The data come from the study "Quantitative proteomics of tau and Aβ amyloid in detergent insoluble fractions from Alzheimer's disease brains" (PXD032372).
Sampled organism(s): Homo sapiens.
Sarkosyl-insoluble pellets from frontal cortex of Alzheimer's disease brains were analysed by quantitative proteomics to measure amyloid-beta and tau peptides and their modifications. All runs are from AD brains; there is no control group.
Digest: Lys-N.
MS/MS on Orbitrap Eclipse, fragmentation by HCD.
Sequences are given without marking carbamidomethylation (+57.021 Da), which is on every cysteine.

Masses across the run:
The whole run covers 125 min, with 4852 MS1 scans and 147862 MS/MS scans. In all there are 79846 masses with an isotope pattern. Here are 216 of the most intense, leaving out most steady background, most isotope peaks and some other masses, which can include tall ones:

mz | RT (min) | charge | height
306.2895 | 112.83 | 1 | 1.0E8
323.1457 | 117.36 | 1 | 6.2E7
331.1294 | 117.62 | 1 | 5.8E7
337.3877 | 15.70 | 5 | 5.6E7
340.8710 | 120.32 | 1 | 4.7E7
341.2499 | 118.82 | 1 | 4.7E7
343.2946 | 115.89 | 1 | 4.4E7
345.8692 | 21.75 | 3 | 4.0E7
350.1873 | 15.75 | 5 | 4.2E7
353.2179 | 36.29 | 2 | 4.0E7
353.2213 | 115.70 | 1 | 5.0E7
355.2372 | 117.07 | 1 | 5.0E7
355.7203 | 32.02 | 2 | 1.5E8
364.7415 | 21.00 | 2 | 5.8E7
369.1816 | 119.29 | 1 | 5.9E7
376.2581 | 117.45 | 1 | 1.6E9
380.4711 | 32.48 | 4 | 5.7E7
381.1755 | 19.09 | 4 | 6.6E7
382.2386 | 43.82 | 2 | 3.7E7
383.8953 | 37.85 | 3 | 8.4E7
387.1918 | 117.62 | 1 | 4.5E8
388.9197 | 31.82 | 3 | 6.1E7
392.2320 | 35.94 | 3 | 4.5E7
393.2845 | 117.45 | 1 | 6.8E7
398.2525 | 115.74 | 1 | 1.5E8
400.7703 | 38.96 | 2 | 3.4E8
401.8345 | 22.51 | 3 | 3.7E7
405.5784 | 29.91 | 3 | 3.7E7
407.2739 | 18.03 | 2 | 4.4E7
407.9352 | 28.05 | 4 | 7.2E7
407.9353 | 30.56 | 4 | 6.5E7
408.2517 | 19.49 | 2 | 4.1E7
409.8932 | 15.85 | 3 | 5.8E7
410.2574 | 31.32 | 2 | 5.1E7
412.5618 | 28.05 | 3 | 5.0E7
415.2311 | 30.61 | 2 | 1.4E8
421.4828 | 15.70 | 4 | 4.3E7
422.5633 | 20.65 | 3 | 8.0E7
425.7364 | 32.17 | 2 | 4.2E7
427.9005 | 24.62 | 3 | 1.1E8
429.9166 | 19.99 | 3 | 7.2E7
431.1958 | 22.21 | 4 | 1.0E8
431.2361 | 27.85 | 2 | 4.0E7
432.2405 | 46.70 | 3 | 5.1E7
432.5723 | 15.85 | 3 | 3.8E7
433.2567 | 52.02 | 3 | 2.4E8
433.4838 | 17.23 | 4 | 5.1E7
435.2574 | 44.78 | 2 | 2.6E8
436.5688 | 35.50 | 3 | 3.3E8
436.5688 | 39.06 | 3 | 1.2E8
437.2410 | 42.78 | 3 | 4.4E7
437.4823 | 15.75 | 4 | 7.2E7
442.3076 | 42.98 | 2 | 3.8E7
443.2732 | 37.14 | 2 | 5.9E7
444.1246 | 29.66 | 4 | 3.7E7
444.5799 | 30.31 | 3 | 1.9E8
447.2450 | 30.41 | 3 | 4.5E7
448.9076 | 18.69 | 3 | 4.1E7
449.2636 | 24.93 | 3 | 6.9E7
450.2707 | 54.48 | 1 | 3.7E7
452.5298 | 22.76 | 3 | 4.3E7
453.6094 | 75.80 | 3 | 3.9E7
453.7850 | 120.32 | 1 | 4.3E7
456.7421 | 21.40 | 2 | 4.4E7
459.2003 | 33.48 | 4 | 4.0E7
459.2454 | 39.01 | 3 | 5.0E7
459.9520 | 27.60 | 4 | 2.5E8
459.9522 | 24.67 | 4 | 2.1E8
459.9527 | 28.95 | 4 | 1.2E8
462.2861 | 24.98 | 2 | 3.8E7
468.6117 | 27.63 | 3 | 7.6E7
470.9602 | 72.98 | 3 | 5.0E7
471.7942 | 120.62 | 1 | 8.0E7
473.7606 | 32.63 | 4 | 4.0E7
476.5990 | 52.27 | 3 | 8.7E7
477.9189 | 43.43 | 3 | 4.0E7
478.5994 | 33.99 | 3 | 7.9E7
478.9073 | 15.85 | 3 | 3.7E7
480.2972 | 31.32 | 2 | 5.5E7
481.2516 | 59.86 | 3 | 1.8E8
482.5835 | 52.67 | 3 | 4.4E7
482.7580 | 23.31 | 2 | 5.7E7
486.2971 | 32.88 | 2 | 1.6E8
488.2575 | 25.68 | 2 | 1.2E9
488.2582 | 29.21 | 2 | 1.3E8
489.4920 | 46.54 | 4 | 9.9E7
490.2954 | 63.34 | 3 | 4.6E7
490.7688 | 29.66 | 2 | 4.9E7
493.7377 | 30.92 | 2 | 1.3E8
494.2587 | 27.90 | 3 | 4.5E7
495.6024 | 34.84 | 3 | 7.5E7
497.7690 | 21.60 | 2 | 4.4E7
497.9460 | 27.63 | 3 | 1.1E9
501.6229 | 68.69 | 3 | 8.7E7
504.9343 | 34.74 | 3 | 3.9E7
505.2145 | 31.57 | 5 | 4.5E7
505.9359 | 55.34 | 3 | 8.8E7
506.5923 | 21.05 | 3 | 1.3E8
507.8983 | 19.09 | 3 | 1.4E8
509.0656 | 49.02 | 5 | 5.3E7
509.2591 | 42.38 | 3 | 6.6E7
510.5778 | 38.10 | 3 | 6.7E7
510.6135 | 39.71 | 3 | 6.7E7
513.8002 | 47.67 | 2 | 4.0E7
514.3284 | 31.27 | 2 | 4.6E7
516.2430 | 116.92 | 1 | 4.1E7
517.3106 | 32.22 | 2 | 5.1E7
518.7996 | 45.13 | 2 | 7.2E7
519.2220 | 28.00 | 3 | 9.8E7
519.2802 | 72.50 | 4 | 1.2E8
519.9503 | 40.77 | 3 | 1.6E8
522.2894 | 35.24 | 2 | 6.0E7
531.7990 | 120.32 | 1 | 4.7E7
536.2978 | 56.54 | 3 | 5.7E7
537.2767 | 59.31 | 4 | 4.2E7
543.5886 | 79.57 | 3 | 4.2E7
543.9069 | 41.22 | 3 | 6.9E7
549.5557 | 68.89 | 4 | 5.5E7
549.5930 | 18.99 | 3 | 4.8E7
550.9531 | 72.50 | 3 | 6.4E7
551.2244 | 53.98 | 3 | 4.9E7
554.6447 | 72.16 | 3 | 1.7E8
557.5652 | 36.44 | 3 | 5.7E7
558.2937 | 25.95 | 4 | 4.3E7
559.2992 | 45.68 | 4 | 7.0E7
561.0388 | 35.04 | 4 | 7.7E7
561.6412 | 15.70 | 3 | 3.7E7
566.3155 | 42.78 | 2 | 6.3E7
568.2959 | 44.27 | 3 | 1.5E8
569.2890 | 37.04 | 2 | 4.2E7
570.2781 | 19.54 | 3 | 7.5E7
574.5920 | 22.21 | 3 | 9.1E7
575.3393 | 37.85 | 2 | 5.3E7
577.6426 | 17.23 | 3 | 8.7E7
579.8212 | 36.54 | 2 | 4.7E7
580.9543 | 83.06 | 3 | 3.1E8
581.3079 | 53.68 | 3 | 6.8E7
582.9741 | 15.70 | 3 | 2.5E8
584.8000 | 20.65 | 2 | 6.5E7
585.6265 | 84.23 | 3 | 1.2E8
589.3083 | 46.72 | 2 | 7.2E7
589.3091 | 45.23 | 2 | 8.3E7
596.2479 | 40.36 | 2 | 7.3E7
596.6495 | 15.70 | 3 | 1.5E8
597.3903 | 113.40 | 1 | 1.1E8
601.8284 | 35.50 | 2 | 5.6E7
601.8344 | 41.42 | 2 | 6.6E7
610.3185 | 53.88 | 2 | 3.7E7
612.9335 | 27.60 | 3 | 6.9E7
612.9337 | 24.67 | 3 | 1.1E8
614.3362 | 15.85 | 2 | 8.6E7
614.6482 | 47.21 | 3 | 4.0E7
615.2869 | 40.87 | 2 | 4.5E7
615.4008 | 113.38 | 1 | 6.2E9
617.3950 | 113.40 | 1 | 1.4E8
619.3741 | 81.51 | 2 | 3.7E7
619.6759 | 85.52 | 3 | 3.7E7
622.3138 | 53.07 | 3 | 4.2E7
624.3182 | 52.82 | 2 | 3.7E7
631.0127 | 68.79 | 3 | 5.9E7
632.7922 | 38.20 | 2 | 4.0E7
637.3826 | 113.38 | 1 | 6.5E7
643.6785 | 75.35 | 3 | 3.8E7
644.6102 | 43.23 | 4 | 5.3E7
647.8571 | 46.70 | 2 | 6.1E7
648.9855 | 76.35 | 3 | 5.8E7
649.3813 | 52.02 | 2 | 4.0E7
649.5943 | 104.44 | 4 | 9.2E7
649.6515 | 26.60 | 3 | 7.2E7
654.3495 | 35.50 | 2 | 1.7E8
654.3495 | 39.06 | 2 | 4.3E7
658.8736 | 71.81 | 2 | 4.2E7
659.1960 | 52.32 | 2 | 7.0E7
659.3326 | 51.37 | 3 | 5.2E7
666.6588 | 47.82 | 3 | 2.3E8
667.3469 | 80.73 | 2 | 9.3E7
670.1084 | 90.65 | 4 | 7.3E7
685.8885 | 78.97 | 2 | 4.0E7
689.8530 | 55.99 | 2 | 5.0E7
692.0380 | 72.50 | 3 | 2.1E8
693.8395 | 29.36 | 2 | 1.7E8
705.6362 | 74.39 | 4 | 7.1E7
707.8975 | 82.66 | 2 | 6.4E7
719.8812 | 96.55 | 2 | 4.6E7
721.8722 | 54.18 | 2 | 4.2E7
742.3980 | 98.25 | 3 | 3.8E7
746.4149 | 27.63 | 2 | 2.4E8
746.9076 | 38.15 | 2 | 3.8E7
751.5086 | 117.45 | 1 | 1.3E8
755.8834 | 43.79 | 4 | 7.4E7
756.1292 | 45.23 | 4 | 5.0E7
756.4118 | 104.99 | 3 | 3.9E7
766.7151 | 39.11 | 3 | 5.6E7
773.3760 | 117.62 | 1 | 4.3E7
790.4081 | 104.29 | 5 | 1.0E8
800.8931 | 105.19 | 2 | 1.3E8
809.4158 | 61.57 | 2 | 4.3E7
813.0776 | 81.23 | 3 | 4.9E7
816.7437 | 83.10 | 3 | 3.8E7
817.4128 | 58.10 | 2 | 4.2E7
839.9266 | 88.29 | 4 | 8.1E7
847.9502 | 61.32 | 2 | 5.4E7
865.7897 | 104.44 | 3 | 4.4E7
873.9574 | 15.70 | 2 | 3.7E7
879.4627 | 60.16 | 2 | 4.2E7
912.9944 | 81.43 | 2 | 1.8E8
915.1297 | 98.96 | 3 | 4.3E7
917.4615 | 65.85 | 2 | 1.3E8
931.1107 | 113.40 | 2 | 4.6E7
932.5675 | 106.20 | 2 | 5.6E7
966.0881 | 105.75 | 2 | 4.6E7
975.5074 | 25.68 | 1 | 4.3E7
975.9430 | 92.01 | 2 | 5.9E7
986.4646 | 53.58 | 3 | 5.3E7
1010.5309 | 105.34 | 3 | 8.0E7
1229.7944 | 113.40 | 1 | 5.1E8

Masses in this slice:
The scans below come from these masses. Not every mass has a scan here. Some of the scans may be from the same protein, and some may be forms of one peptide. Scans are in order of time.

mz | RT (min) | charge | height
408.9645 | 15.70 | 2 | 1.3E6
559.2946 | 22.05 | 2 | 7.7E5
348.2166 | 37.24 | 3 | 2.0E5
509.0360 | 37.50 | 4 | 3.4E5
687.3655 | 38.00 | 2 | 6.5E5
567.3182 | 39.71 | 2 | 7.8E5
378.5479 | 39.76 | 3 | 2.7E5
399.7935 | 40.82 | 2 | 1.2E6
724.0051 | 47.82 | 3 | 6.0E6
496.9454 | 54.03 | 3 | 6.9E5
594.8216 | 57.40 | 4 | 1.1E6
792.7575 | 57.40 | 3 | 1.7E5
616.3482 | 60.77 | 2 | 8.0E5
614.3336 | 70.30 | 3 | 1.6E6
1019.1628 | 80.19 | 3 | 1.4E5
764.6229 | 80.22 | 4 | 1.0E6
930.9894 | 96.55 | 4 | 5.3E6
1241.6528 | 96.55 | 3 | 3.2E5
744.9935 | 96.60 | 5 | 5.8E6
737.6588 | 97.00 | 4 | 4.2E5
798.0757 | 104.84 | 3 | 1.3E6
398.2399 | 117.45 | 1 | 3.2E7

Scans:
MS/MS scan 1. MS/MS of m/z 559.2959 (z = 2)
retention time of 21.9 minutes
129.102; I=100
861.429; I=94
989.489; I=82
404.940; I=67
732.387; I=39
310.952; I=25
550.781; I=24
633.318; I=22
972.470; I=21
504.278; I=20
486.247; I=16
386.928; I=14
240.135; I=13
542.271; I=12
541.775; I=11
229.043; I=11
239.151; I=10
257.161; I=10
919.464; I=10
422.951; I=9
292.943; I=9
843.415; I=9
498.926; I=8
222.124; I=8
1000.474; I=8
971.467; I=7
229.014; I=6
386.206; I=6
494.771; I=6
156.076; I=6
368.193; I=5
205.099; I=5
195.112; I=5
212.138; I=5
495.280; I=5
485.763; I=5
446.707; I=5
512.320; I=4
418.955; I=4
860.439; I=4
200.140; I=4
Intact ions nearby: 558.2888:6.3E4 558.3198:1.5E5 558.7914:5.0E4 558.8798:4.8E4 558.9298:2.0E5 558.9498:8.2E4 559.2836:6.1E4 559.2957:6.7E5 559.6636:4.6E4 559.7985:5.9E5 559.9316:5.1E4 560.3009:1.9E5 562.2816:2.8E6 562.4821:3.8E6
Call: KQEVESLRE
Confidence in the match: 99%
Competing matches: none close
Source protein: CAP-Gly domain-containing linker protein 2 (CLIP2, Q9UDT6)
Peaks accounted for: 861.429 [y7], 989.489 [y8], 732.387 [y6], 550.781 [parent-NH3++], 633.318 [y5], 972.470 [y8-NH3], 504.278 [y4], 486.247 [y8-H2O++], 240.135 [b2-NH3], 239.151 [b2-H2O], 257.161 [b2], 843.415 [y7-H2O], 971.467 [y8-H2O], 386.206 [b3], 368.193 [b3-H2O], 485.763 [b8++]

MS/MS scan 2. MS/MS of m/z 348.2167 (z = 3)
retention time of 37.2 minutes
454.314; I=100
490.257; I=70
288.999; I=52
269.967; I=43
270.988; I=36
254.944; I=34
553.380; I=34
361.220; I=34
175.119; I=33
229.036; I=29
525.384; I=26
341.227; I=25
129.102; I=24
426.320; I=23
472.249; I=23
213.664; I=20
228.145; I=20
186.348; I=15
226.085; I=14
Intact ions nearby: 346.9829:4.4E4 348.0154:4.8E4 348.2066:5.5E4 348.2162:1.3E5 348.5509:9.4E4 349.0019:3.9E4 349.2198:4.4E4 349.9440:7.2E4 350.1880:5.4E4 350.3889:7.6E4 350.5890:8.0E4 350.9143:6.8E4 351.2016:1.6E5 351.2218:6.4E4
Call: ARLLVESVR
Confidence in the match: 99%
Competing matches: none close
Source protein: CAP-Gly domain-containing linker protein 2 (CLIP2, Q9UDT6)
Peaks accounted for: 454.314 [b4], 490.257 [y4], 553.380 [b5], 361.220 [y3], 175.119 [y1], 525.384 [a5], 341.227 [b3], 426.320 [a4], 472.249 [y4-H2O], 228.145 [b2]

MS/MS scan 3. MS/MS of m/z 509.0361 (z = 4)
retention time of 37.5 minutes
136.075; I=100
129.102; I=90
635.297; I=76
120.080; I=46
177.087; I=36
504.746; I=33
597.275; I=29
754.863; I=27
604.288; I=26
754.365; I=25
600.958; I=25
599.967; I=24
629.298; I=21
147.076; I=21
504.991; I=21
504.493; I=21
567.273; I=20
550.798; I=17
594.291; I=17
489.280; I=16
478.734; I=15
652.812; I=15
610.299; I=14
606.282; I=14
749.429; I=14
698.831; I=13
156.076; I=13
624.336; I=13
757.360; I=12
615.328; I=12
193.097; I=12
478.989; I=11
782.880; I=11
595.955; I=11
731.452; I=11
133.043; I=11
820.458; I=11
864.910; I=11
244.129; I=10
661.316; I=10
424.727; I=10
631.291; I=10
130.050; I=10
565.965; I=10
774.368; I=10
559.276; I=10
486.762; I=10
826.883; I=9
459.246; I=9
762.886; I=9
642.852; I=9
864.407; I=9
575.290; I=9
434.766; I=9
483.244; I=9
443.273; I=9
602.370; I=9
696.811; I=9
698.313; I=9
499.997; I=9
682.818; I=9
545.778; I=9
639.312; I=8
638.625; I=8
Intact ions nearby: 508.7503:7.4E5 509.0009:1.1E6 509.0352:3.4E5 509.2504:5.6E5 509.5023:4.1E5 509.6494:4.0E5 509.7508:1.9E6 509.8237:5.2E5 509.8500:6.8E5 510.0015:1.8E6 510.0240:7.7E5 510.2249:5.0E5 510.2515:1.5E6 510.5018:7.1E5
Call: KATSTRAQQQLAFLEGRK
Confidence in the match: 90%
Competing matches: none close
Source protein: Coiled-coil and C2 domain-containing protein 1A (CC2D1A, Q6P1N0)
Peaks accounted for: 129.102 [y1-H2O], 120.080 [imm F], 550.798 [b10++], 489.280 [y4], 749.429 [y6], 820.458 [y7], 486.762 [b9++], 642.852 [b12++], 602.370 [y5]

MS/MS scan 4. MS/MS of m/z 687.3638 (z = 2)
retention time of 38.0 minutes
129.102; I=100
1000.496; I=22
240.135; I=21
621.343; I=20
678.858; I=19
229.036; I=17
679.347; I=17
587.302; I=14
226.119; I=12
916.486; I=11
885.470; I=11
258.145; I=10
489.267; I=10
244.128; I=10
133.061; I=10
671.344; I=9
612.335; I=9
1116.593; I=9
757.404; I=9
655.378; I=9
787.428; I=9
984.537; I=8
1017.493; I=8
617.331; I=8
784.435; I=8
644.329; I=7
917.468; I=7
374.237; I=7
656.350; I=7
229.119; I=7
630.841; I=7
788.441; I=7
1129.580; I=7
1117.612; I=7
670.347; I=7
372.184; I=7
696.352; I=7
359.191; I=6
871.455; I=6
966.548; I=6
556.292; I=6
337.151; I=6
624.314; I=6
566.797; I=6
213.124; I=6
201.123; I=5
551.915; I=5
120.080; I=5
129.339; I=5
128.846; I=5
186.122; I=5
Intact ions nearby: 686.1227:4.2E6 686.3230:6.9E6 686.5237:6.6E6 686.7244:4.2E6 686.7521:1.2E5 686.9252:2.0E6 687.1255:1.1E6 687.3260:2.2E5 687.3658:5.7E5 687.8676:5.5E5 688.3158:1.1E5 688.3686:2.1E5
Call: KETVEGLQDKLN
Confidence in the match: 99%
Competing matches: none close
Source protein: CAP-Gly domain-containing linker protein 2 (CLIP2, Q9UDT6)
Peaks accounted for: 1000.496 [b9], 240.135 [b2-H2O], 621.343 [b11++], 678.858 [parent-NH3++], 587.302 [b5], 916.486 [y8], 885.470 [b8], 258.145 [b2], 489.267 [y4], 244.128 [int. DK], 133.061 [y1], 612.335 [b11-H2O++], 1116.593 [y10], 757.404 [b7], 787.428 [y7], 617.331 [y5], 644.329 [b6], 374.237 [y3], 229.119 [y2-NH3], 359.191 [b3], 556.292 [b10-NH3++], 201.123 [int. TV]

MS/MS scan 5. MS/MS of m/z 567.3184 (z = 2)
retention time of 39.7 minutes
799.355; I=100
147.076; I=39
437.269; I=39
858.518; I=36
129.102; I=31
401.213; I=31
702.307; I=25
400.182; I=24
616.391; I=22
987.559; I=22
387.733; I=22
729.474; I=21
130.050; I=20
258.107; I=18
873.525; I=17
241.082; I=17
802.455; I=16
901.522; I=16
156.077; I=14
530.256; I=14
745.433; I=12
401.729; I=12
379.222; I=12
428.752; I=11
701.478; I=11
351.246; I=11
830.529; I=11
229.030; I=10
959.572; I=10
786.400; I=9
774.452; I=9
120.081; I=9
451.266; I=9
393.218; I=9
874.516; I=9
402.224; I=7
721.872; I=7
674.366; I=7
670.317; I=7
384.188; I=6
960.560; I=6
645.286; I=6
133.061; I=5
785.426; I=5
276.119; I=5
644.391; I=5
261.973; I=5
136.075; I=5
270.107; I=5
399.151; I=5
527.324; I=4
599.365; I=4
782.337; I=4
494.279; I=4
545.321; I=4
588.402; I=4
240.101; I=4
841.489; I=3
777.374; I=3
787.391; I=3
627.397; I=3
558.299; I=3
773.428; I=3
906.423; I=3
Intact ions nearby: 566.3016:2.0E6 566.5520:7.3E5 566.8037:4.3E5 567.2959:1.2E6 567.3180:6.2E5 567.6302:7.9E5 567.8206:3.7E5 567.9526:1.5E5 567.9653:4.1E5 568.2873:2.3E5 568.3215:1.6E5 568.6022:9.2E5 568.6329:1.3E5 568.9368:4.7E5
Call: KRAFLIEEQ
Confidence in the match: 98%
Competing matches: none close
Source protein: Large ribosomal subunit protein eL34 (RPL34, P49207)
Peaks accounted for: 147.076 [y1], 858.518 [b7], 616.391 [b5], 987.559 [b8], 729.474 [b6], 130.050 [y1-NH3], 258.107 [y2-H2O], 701.478 [a6], 120.081 [imm F], 276.119 [y2], 599.365 [b5-NH3], 494.279 [b8++], 841.489 [b7-NH3]

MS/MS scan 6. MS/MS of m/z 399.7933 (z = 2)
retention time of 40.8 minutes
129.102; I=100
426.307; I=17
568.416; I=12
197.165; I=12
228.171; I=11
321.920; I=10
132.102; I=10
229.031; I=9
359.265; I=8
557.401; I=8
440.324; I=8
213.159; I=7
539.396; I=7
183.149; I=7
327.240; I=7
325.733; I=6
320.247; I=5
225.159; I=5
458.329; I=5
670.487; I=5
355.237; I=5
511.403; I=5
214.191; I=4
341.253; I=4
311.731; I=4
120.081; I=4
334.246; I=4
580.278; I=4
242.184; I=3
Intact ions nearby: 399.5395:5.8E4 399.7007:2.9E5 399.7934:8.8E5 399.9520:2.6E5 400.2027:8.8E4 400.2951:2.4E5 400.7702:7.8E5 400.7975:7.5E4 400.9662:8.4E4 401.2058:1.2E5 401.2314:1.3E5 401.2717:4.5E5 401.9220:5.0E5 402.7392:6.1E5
Call: KLVVVKL
Confidence in the match: 50%
Competing matches: KIVVKVL [40%]
Different peptides fit this precursor.
Peaks accounted for, assuming the first: 426.307 [int. VVVK], 132.102 [y1], 359.265 [y3], 557.401 [y5], 440.324 [b4], 539.396 [b5], 327.240 [y6-NH3++], 325.733 [b6-NH3++], 225.159 [b2-NH3], 458.329 [y4], 670.487 [y6], 214.191 [a2], 341.253 [b3], 334.246 [b6++], 242.184 [b2]

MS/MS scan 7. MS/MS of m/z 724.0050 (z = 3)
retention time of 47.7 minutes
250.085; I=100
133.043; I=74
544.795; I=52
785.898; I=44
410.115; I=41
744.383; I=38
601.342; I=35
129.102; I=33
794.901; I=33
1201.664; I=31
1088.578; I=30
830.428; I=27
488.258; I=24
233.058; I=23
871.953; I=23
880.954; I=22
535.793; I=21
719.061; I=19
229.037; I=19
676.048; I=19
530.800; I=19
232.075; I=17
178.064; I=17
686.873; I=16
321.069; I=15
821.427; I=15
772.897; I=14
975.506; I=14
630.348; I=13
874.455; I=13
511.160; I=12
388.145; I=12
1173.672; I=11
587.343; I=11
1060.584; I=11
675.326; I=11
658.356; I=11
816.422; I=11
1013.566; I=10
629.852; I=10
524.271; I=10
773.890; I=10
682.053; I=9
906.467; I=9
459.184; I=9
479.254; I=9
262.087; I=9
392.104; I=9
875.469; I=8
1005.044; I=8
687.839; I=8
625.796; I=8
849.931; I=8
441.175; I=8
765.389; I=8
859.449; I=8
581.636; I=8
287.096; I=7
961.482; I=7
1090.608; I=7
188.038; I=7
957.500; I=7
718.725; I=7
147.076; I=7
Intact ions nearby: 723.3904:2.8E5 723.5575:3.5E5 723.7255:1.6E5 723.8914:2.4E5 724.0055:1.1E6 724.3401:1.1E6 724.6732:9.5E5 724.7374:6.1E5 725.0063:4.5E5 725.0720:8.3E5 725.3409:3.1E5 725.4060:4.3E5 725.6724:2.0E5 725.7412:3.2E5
Call: KATSRGCITIIGGGDTATCCA
Confidence in the match: 99%
Competing matches: none close
Source protein: Phosphoglycerate kinase 1 (PGK1, P00558)
Peaks accounted for: 250.085 [y2], 133.043 [imm C(cam)], 544.795 [b10++], 785.898 [b16-H2O++], 410.115 [y3], 744.383 [b15++], 601.342 [b6], 794.901 [b16++], 1201.664 [b11], 1088.578 [b10], 830.428 [b17++], 488.258 [b9++], 871.953 [b18-H2O++], 880.954 [b18++], 535.793 [b10-H2O++], 232.075 [y2-H2O], 686.873 [b14++], 321.069 [int. CC], 821.427 [b17-H2O++], 975.506 [b9], 874.455 [b8], 511.160 [y4], 1173.672 [a11], 658.356 [b13++], 629.852 [b12++], 479.254 [b9-H2O++], 262.087 [int. TC], 392.104 [y3-H2O], 287.096 [int. GGGD], 957.500 [b9-H2O]

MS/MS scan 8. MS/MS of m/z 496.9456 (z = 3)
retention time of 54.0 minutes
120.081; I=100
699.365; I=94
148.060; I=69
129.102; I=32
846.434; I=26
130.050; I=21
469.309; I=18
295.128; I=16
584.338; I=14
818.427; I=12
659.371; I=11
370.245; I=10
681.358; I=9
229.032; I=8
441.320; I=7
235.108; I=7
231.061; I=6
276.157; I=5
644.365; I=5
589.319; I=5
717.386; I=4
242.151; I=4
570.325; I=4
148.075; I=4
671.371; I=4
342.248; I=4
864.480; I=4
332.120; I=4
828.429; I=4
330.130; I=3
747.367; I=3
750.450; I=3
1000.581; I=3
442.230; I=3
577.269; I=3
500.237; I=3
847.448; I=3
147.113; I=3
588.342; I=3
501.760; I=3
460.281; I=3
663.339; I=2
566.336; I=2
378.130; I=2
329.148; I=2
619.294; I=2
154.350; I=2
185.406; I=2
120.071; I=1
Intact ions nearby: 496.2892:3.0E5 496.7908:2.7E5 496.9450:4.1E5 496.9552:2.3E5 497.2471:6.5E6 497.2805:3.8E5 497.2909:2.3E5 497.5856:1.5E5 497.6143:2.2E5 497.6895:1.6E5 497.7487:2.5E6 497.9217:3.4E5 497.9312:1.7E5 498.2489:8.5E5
Call: KISGTTALQEALKE
Confidence in the match: 99%
Competing matches: none close
Source protein: CAP-Gly domain-containing linker protein 2 (CLIP2, Q9UDT6) (or a close relative)
Peaks accounted for: 699.365 [y6-H2O], 148.060 [y1], 130.050 [y1-H2O], 659.371 [b7], 276.157 [y2], 589.319 [y5], 717.386 [y6], 570.325 [b6-H2O], 442.230 [int. ALQE], 588.342 [b6], 460.281 [y4], 329.148 [int. QEA]

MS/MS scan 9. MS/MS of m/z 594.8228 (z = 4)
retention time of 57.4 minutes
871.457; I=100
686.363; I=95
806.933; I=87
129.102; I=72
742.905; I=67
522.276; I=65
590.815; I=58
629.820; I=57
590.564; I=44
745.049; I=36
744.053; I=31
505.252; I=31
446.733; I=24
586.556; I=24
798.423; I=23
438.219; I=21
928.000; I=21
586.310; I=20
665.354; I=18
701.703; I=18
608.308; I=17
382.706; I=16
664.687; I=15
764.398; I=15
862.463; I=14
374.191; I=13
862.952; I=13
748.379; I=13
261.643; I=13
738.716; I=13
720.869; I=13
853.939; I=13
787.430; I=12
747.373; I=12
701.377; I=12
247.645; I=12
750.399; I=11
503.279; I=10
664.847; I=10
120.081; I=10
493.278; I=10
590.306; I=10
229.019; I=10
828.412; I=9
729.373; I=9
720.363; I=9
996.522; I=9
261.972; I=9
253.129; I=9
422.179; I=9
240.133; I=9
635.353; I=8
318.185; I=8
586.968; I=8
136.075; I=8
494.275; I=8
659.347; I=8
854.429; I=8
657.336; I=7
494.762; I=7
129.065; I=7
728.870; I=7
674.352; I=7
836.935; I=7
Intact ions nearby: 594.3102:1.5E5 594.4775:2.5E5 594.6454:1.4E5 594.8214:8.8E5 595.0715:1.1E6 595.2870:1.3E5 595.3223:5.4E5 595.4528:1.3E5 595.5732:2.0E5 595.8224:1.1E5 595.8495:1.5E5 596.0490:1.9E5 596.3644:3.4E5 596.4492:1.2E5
Call: KQQHIEQLLAERDLERAEVA
Confidence in the match: 90%
Competing matches: none close
Source protein: CAP-Gly domain-containing linker protein 2 (CLIP2, Q9UDT6) (or a close relative)
Peaks accounted for: 871.457 [y15++], 686.363 [y12++], 806.933 [y14++], 742.905 [y13++], 522.276 [b4], 590.815 [parent-NH3++++ 13C], 629.820 [y11++], 590.564 [parent-NH3++++], 505.252 [b4-NH3], 446.733 [b7++], 798.423 [y14-NH3++], 438.219 [b7-NH3++], 928.000 [y16++], 382.706 [b6++], 664.687 [y17+++], 764.398 [b6], 374.191 [b6-NH3++], 862.952 [y15-NH3++], 261.643 [b4++], 787.430 [y7], 747.373 [b6-NH3], 503.279 [b8++], 120.081 [b2-H2O++], 996.522 [y17++], 253.129 [b4-NH3++], 240.133 [b2-NH3], 635.353 [b5], 318.185 [b5++], 494.275 [b8-H2O++], 494.762 [b8-NH3++], 674.352 [y6]

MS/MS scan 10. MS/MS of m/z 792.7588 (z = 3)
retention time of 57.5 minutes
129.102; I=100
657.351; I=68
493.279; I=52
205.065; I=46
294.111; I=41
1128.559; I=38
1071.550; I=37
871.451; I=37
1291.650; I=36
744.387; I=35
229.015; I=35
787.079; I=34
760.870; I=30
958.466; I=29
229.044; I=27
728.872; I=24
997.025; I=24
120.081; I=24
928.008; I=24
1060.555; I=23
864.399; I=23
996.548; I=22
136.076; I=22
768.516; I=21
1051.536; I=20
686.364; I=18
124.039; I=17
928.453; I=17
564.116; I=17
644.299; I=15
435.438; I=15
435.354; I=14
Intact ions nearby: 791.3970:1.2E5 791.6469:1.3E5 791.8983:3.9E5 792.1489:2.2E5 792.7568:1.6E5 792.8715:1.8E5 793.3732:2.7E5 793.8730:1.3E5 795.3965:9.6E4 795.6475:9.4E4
The same neutral mass as scan 9, in a different charge state and at about the same time. Recurring here: scan 9's y12++, y15++ and y16++.
Call: KQQHIEQLLAERDLERAEVA
Confidence in the match: 90%
Competing matches: none close
Source protein: CAP-Gly domain-containing linker protein 2 (CLIP2, Q9UDT6) (or a close relative)
Peaks accounted for: 871.451 [y15++], 787.079 [parent-NH3+++], 120.081 [b2-H2O++], 928.008 [y16++], 1060.555 [y18++], 996.548 [y17++], 1051.536 [y18-H2O++], 686.364 [y12++]

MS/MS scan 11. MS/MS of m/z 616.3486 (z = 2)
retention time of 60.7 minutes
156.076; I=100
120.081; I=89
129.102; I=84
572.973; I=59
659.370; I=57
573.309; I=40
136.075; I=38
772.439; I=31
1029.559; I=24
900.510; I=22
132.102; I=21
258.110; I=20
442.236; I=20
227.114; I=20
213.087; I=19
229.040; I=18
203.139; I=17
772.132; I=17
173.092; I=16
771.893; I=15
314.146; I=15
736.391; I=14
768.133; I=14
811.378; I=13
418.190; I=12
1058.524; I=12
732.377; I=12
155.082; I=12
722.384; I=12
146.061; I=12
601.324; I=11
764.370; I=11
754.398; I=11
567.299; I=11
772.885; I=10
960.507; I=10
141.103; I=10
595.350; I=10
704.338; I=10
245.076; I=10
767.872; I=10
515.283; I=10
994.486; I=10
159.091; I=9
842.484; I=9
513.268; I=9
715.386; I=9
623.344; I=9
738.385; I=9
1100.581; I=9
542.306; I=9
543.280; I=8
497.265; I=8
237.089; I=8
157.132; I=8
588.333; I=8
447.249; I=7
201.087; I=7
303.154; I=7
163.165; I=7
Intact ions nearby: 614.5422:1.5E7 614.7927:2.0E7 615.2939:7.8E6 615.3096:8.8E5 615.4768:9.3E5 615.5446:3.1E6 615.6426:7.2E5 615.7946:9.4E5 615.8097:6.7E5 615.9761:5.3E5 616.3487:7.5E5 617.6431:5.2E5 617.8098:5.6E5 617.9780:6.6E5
Call: KISGTTALQEAL
Confidence in the match: 90%
Competing matches: none close
Source protein: CAP-Gly domain-containing linker protein 2 (CLIP2, Q9UDT6) (or a close relative)
Peaks accounted for: 659.370 [b7], 1029.559 [b10], 900.510 [b9], 132.102 [y1], 442.236 [y4-H2O], 203.139 [y2], 515.283 [b10++], 1100.581 [b11], 588.333 [b6]

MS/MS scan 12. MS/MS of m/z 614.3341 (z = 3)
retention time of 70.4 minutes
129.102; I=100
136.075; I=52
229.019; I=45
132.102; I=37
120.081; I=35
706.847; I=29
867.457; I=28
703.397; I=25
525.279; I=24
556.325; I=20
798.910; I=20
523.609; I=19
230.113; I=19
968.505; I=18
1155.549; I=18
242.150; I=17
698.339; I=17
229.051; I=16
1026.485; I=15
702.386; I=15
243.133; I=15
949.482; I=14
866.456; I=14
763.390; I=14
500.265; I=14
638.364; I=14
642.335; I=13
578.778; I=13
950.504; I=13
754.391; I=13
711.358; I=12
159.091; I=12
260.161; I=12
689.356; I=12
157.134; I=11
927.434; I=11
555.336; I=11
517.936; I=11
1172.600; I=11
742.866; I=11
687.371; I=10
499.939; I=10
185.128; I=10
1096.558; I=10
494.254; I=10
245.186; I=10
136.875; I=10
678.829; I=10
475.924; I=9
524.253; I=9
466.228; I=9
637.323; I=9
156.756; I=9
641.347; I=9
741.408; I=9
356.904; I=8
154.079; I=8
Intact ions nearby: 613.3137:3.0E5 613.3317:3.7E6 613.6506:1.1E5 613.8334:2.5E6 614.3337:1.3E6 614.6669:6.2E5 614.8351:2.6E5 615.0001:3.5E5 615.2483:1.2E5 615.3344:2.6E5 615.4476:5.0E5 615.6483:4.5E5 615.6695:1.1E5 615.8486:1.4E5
Call: KATSHICEVEKEIALL
Confidence in the match: 99%
Competing matches: none close
Source protein: CAP-Gly domain-containing linker protein 2 (CLIP2, Q9UDT6)
Peaks accounted for: 132.102 [y1], 706.847 [b12++], 525.279 [b5], 798.910 [b14++], 1155.549 [b10], 698.339 [b12-NH3++], 763.390 [b13++], 638.364 [b6], 642.335 [b11++], 754.391 [b13-H2O++], 927.434 [b8], 245.186 [y2]

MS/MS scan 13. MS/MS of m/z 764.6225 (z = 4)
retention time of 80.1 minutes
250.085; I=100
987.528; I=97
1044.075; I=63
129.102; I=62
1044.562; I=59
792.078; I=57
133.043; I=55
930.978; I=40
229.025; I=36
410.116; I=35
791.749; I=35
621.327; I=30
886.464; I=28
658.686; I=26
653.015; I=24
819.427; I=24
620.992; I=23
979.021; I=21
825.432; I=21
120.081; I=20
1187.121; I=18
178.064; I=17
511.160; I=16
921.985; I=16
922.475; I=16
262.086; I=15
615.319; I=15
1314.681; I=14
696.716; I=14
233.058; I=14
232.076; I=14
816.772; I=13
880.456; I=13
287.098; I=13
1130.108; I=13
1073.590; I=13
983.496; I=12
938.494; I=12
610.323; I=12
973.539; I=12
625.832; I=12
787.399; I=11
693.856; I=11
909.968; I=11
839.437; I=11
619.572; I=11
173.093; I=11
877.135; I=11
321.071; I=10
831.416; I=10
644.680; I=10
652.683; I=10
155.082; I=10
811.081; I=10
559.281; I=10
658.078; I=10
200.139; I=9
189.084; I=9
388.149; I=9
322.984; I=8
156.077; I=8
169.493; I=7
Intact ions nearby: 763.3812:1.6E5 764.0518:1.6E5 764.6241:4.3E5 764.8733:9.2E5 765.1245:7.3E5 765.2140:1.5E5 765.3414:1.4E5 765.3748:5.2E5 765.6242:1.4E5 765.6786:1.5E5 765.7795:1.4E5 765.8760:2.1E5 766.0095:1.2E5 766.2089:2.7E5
Against scan 7, the neutral mass is about 885.47 Da heavier. Recurring here: scan 7's y2, y3 and y4. Shifted by that mass, divided by the ion's charge: that scan's b9++ to 930.978 (b17++ here), b10++ to 987.528 (b18++ here), b15++ to 1187.121 (b23++ here).
Call: KALMDEVVKATSRGCITIIGGGDTATCCA
Confidence in the match: 90%
Competing matches: none close
Source protein: Phosphoglycerate kinase 1 (PGK1, P00558)
Peaks accounted for: 250.085 [y2], 987.528 [b18++], 1044.075 [b19++], 792.078 [b23+++ 13C], 133.043 [imm C(cam)], 930.978 [b17++], 410.116 [y3], 791.749 [b23+++], 621.327 [b17+++ 13C], 886.464 [b8], 658.686 [b18+++], 620.992 [b17+++], 979.021 [b18-NH3++], 825.432 [b24+++], 1187.121 [b23++], 511.160 [y4], 921.985 [b17-H2O++], 922.475 [b17-NH3++], 262.086 [int. TC], 1314.681 [b26-H2O++], 232.076 [y2-H2O], 880.456 [b16++], 287.098 [int. GGGD], 787.399 [b7], 173.093 [int. AT], 321.071 [int. CC], 155.082 [int. AT-H2O], 559.281 [b5], 200.139 [b2]

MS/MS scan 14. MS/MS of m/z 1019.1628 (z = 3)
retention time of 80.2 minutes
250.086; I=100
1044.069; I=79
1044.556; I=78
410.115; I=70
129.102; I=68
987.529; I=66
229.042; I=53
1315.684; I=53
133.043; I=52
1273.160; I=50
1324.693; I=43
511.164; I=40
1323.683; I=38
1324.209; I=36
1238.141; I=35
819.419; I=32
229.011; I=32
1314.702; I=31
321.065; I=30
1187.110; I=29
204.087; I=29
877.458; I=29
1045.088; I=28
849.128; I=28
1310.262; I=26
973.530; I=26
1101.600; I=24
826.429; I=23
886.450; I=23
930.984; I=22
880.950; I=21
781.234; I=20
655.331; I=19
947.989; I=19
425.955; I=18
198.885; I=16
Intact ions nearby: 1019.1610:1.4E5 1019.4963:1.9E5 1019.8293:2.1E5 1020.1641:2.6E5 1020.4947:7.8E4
The same neutral mass as scan 13, in a different charge state and at about the same time. Recurring here: scan 13's b17++, b18++, b19++, b23++, y2, y3 and y4.
Call: KALMDEVVKATSRGCITIIGGGDTATCCA
Confidence in the match: 90%
Competing matches: none close
Source protein: Phosphoglycerate kinase 1 (PGK1, P00558)
Peaks accounted for: 250.086 [y2], 1044.069 [b19++], 410.115 [y3], 987.529 [b18++], 133.043 [imm C(cam)], 1273.160 [b25++], 511.164 [y4], 1323.683 [b26++], 1187.110 [b23++], 930.984 [b17++]

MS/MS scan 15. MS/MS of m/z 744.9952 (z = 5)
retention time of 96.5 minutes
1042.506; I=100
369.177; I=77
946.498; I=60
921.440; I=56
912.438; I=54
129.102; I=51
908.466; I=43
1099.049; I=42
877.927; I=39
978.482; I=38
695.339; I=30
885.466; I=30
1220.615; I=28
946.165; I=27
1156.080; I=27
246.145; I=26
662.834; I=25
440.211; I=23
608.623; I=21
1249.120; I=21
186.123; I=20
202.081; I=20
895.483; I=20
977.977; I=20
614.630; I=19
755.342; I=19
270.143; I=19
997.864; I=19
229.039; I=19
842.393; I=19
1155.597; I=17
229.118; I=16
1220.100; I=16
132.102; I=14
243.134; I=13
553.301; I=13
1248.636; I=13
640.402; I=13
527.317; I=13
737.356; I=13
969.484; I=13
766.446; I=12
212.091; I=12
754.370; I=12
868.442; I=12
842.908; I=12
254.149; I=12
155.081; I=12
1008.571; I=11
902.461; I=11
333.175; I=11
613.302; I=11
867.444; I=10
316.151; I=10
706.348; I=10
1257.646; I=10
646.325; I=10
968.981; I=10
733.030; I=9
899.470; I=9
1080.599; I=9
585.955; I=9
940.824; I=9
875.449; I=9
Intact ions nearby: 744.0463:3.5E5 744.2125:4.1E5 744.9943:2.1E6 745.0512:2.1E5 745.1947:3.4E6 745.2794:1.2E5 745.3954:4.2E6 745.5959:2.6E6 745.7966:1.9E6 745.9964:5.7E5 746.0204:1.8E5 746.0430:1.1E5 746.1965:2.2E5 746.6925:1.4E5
Call: KWNTEDKVSHVSTGGGASLELLEGKVLPGVDALSNI
Confidence in the match: 99%
Competing matches: none close
Source protein: Phosphoglycerate kinase 1 (PGK1, P00558)
Peaks accounted for: 1042.506 [b20++], 369.177 [int. PGVD], 946.498 [b27+++ 13C], 921.440 [b18++], 912.438 [b18-H2O++], 908.466 [b26+++], 1099.049 [b21++], 877.927 [b17++], 978.482 [b19++ 13C], 695.339 [b20+++], 885.466 [y9], 946.165 [b27+++], 246.145 [y2], 662.834 [b11++], 440.211 [int. PGVDA], 186.123 [int. GK], 202.081 [int. SN], 977.977 [b19++], 614.630 [b18+++], 1155.597 [b22++], 229.118 [y2-NH3], 1220.100 [b23++], 132.102 [y1], 243.134 [int. LE], 553.301 [int. PGVDAL], 1248.636 [b24++], 969.484 [b19-NH3++], 868.442 [y9-NH3], 254.149 [int. PGV], 155.081 [int. PG], 333.175 [y3], 613.302 [b10++], 867.444 [y9-H2O], 316.151 [y3-NH3], 706.348 [b12++], 968.981 [b19-H2O++], 733.030 [b21+++], 1080.599 [y11-NH3], 875.449 [b25+++]

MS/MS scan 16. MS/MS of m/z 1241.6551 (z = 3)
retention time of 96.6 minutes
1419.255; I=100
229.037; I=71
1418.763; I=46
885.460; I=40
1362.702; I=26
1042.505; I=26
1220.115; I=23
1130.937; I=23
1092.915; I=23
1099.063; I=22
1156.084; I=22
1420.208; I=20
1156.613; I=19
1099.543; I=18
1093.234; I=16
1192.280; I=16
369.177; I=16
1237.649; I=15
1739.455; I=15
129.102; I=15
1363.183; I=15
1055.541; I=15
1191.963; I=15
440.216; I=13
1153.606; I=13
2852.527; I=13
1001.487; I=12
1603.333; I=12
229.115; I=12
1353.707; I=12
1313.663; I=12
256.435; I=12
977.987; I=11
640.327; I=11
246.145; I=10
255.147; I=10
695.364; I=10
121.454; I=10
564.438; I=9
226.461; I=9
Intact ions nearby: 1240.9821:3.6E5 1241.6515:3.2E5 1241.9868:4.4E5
Call: KWNTEDKVSHVSTGGGASLELLEGKVLPGVDALSNI isolated at M+2
Confidence in the match: 60%
Competing matches: none close
Source protein: Phosphoglycerate kinase 1 (PGK1, P00558), if the peptide is right
Peaks accounted for: 1419.255 [b27++ 13C], 1418.763 [b27++], 885.460 [y9], 1042.505 [b20++], 1220.115 [b23++], 1099.063 [b21++], 369.177 [int. PGVD], 440.216 [int. PGVDA], 1001.487 [b8], 229.115 [y2-NH3], 1353.707 [b26-NH3++], 977.987 [b19++], 246.145 [y2]

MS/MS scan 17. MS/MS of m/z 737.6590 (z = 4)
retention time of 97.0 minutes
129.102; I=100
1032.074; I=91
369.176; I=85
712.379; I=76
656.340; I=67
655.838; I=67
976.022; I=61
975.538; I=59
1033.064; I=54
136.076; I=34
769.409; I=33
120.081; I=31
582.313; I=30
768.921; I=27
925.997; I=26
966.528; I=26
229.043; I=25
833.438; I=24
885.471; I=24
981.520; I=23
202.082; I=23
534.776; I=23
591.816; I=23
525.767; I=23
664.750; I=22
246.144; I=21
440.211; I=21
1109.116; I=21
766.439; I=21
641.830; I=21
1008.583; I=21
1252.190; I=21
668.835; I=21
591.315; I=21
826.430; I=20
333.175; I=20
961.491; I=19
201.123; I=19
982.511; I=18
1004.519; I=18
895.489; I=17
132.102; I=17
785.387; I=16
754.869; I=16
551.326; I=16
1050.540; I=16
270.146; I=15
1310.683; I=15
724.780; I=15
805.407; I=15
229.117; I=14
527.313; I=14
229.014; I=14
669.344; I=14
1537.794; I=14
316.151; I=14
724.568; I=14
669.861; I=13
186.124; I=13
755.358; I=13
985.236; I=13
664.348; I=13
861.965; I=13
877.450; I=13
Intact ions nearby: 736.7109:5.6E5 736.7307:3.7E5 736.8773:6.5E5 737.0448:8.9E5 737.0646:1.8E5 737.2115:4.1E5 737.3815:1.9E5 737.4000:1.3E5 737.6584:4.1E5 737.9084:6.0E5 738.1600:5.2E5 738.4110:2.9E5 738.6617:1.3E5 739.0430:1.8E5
Relative to scan 15, the neutral mass is about 773.33 Da lighter. The peaks in common include scan 15's y1, y2, y3 and y9. Moved by the same mass, divided by the ion's charge: that scan's b18++ to 534.776 (b12++ here), b19++ to 591.315 (b13++ here), b20++ to 655.838 (b14++ here), b21++ to 712.379 (b15++ here), b22++ to 768.921 (b16++ here).
Call: KVSHVSTGGGASLELLEGKVLPGVDALSNI
Confidence in the match: 99%
Competing matches: none close
Source protein: Phosphoglycerate kinase 1 (PGK1, P00558)
Peaks accounted for: 1032.074 [b21++], 369.176 [int. PGVD], 712.379 [b15++], 656.340 [b14++ 13C], 655.838 [b14++], 975.538 [b20++], 582.313 [b13-H2O++], 768.921 [b16++], 925.997 [b19++], 966.528 [b20-H2O++], 833.438 [b17++], 885.471 [y9], 981.520 [b11], 202.082 [int. SN], 534.776 [b12++], 591.816 [b13++ 13C], 525.767 [b12-H2O++], 246.144 [y2], 440.211 [int. PGVDA], 1109.116 [b23++], 591.315 [b13++], 333.175 [y3], 201.123 [int. SL], 132.102 [y1], 551.326 [b5], 1050.540 [b12-H2O], 1310.683 [b14], 229.117 [y2-NH3], 316.151 [y3-NH3], 186.124 [int. GK], 861.965 [b18++]

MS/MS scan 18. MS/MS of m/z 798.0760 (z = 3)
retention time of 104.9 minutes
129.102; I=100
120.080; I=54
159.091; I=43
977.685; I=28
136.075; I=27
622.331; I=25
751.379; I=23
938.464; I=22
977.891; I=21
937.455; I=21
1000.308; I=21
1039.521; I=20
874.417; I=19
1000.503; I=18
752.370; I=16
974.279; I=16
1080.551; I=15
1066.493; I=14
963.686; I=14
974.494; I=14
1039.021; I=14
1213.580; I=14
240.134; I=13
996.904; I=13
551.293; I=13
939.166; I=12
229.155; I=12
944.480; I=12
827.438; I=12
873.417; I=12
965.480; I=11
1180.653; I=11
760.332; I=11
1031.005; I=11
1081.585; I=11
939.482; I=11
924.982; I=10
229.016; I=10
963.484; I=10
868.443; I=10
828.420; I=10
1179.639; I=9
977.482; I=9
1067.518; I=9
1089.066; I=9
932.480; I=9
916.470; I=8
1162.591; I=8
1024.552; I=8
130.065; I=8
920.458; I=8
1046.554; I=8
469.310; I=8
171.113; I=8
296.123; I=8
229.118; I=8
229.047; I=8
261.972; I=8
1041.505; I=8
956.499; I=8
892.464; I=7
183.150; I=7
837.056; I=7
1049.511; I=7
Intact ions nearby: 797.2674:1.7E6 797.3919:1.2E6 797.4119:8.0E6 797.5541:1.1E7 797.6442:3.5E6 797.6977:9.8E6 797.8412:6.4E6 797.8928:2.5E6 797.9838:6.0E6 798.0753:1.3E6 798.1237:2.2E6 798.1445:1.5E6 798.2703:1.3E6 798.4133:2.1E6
Call: KQIVWN[+0.9840]GPVGVFEWEAFARGT
Confidence in the match: 85%
Competing matches: none close
Source protein: Phosphoglycerate kinase 1 (PGK1, P00558)
Peaks accounted for: 120.080 [b2-H2O++], 159.091 [imm W], 622.331 [y6], 751.379 [y7], 938.464 [y8 13C], 937.455 [y8], 1066.493 [y9], 1213.580 [y10], 240.134 [b2-NH3], 551.293 [y5], 827.438 [b7], 1179.639 [b11], 469.310 [b4]

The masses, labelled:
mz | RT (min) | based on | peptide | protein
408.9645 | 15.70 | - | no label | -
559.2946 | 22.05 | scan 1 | KQEVESLRE | CLIP2
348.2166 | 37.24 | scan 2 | ARLLVESVR | CLIP2
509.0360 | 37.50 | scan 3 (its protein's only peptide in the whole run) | KATSTRAQQQLAFLEGRK | CC2D1A (rests on one peptide)
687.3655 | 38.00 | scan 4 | KETVEGLQDKLN | CLIP2
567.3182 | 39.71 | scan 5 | KRAFLIEEQ | RPL34
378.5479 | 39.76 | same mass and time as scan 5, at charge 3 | KRAFLIEEQ | RPL34
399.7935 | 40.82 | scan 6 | KLVVVKL (uncertain) | -
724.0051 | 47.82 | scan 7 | KATSRGCITIIGGGDTATCCA | PGK1
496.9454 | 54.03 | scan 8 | KISGTTALQEALKE | CLIP2 (or a close relative)
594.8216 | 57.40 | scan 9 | KQQHIEQLLAERDLERAEVA | CLIP2 (or a close relative)
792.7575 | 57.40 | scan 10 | KQQHIEQLLAERDLERAEVA | CLIP2 (or a close relative)
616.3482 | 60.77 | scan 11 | KISGTTALQEAL | CLIP2 (or a close relative)
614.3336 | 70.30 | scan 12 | KATSHICEVEKEIALL | CLIP2
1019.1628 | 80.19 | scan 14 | KALMDEVVKATSRGCITIIGGGDTATCCA | PGK1
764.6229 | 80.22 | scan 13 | KALMDEVVKATSRGCITIIGGGDTATCCA | PGK1
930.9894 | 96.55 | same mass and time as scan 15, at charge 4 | KWNTEDKVSHVSTGGGASLELLEGKVLPGVDALSNI | PGK1
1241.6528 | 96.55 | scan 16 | KWNTEDKVSHVSTGGGASLELLEGKVLPGVDALSNI isolated at M+2 (uncertain) | PGK1, if the peptide is right
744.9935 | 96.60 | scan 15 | KWNTEDKVSHVSTGGGASLELLEGKVLPGVDALSNI | PGK1
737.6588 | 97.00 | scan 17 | KVSHVSTGGGASLELLEGKVLPGVDALSNI | PGK1
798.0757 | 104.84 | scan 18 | KQIVWN[+0.9840]GPVGVFEWEAFARGT | PGK1
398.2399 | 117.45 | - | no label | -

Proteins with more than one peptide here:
- Scans 1, 2, 4, 8, 9, 10, 11 and 12: 7 peptides of CAP-Gly domain-containing linker protein 2 (CLIP2, Q9UDT6). These scans cover residues 350-399, 417-425, 777-785 and 822-833 of its 1046 residues. 3 of the peptides could also come from a close relative.
- Scans 7, 13, 14, 15, 17 and 18: 5 peptides of Phosphoglycerate kinase 1 (PGK1, P00558). These scans cover residues 332-417 of its 417 residues. Scan 16 may belong here too.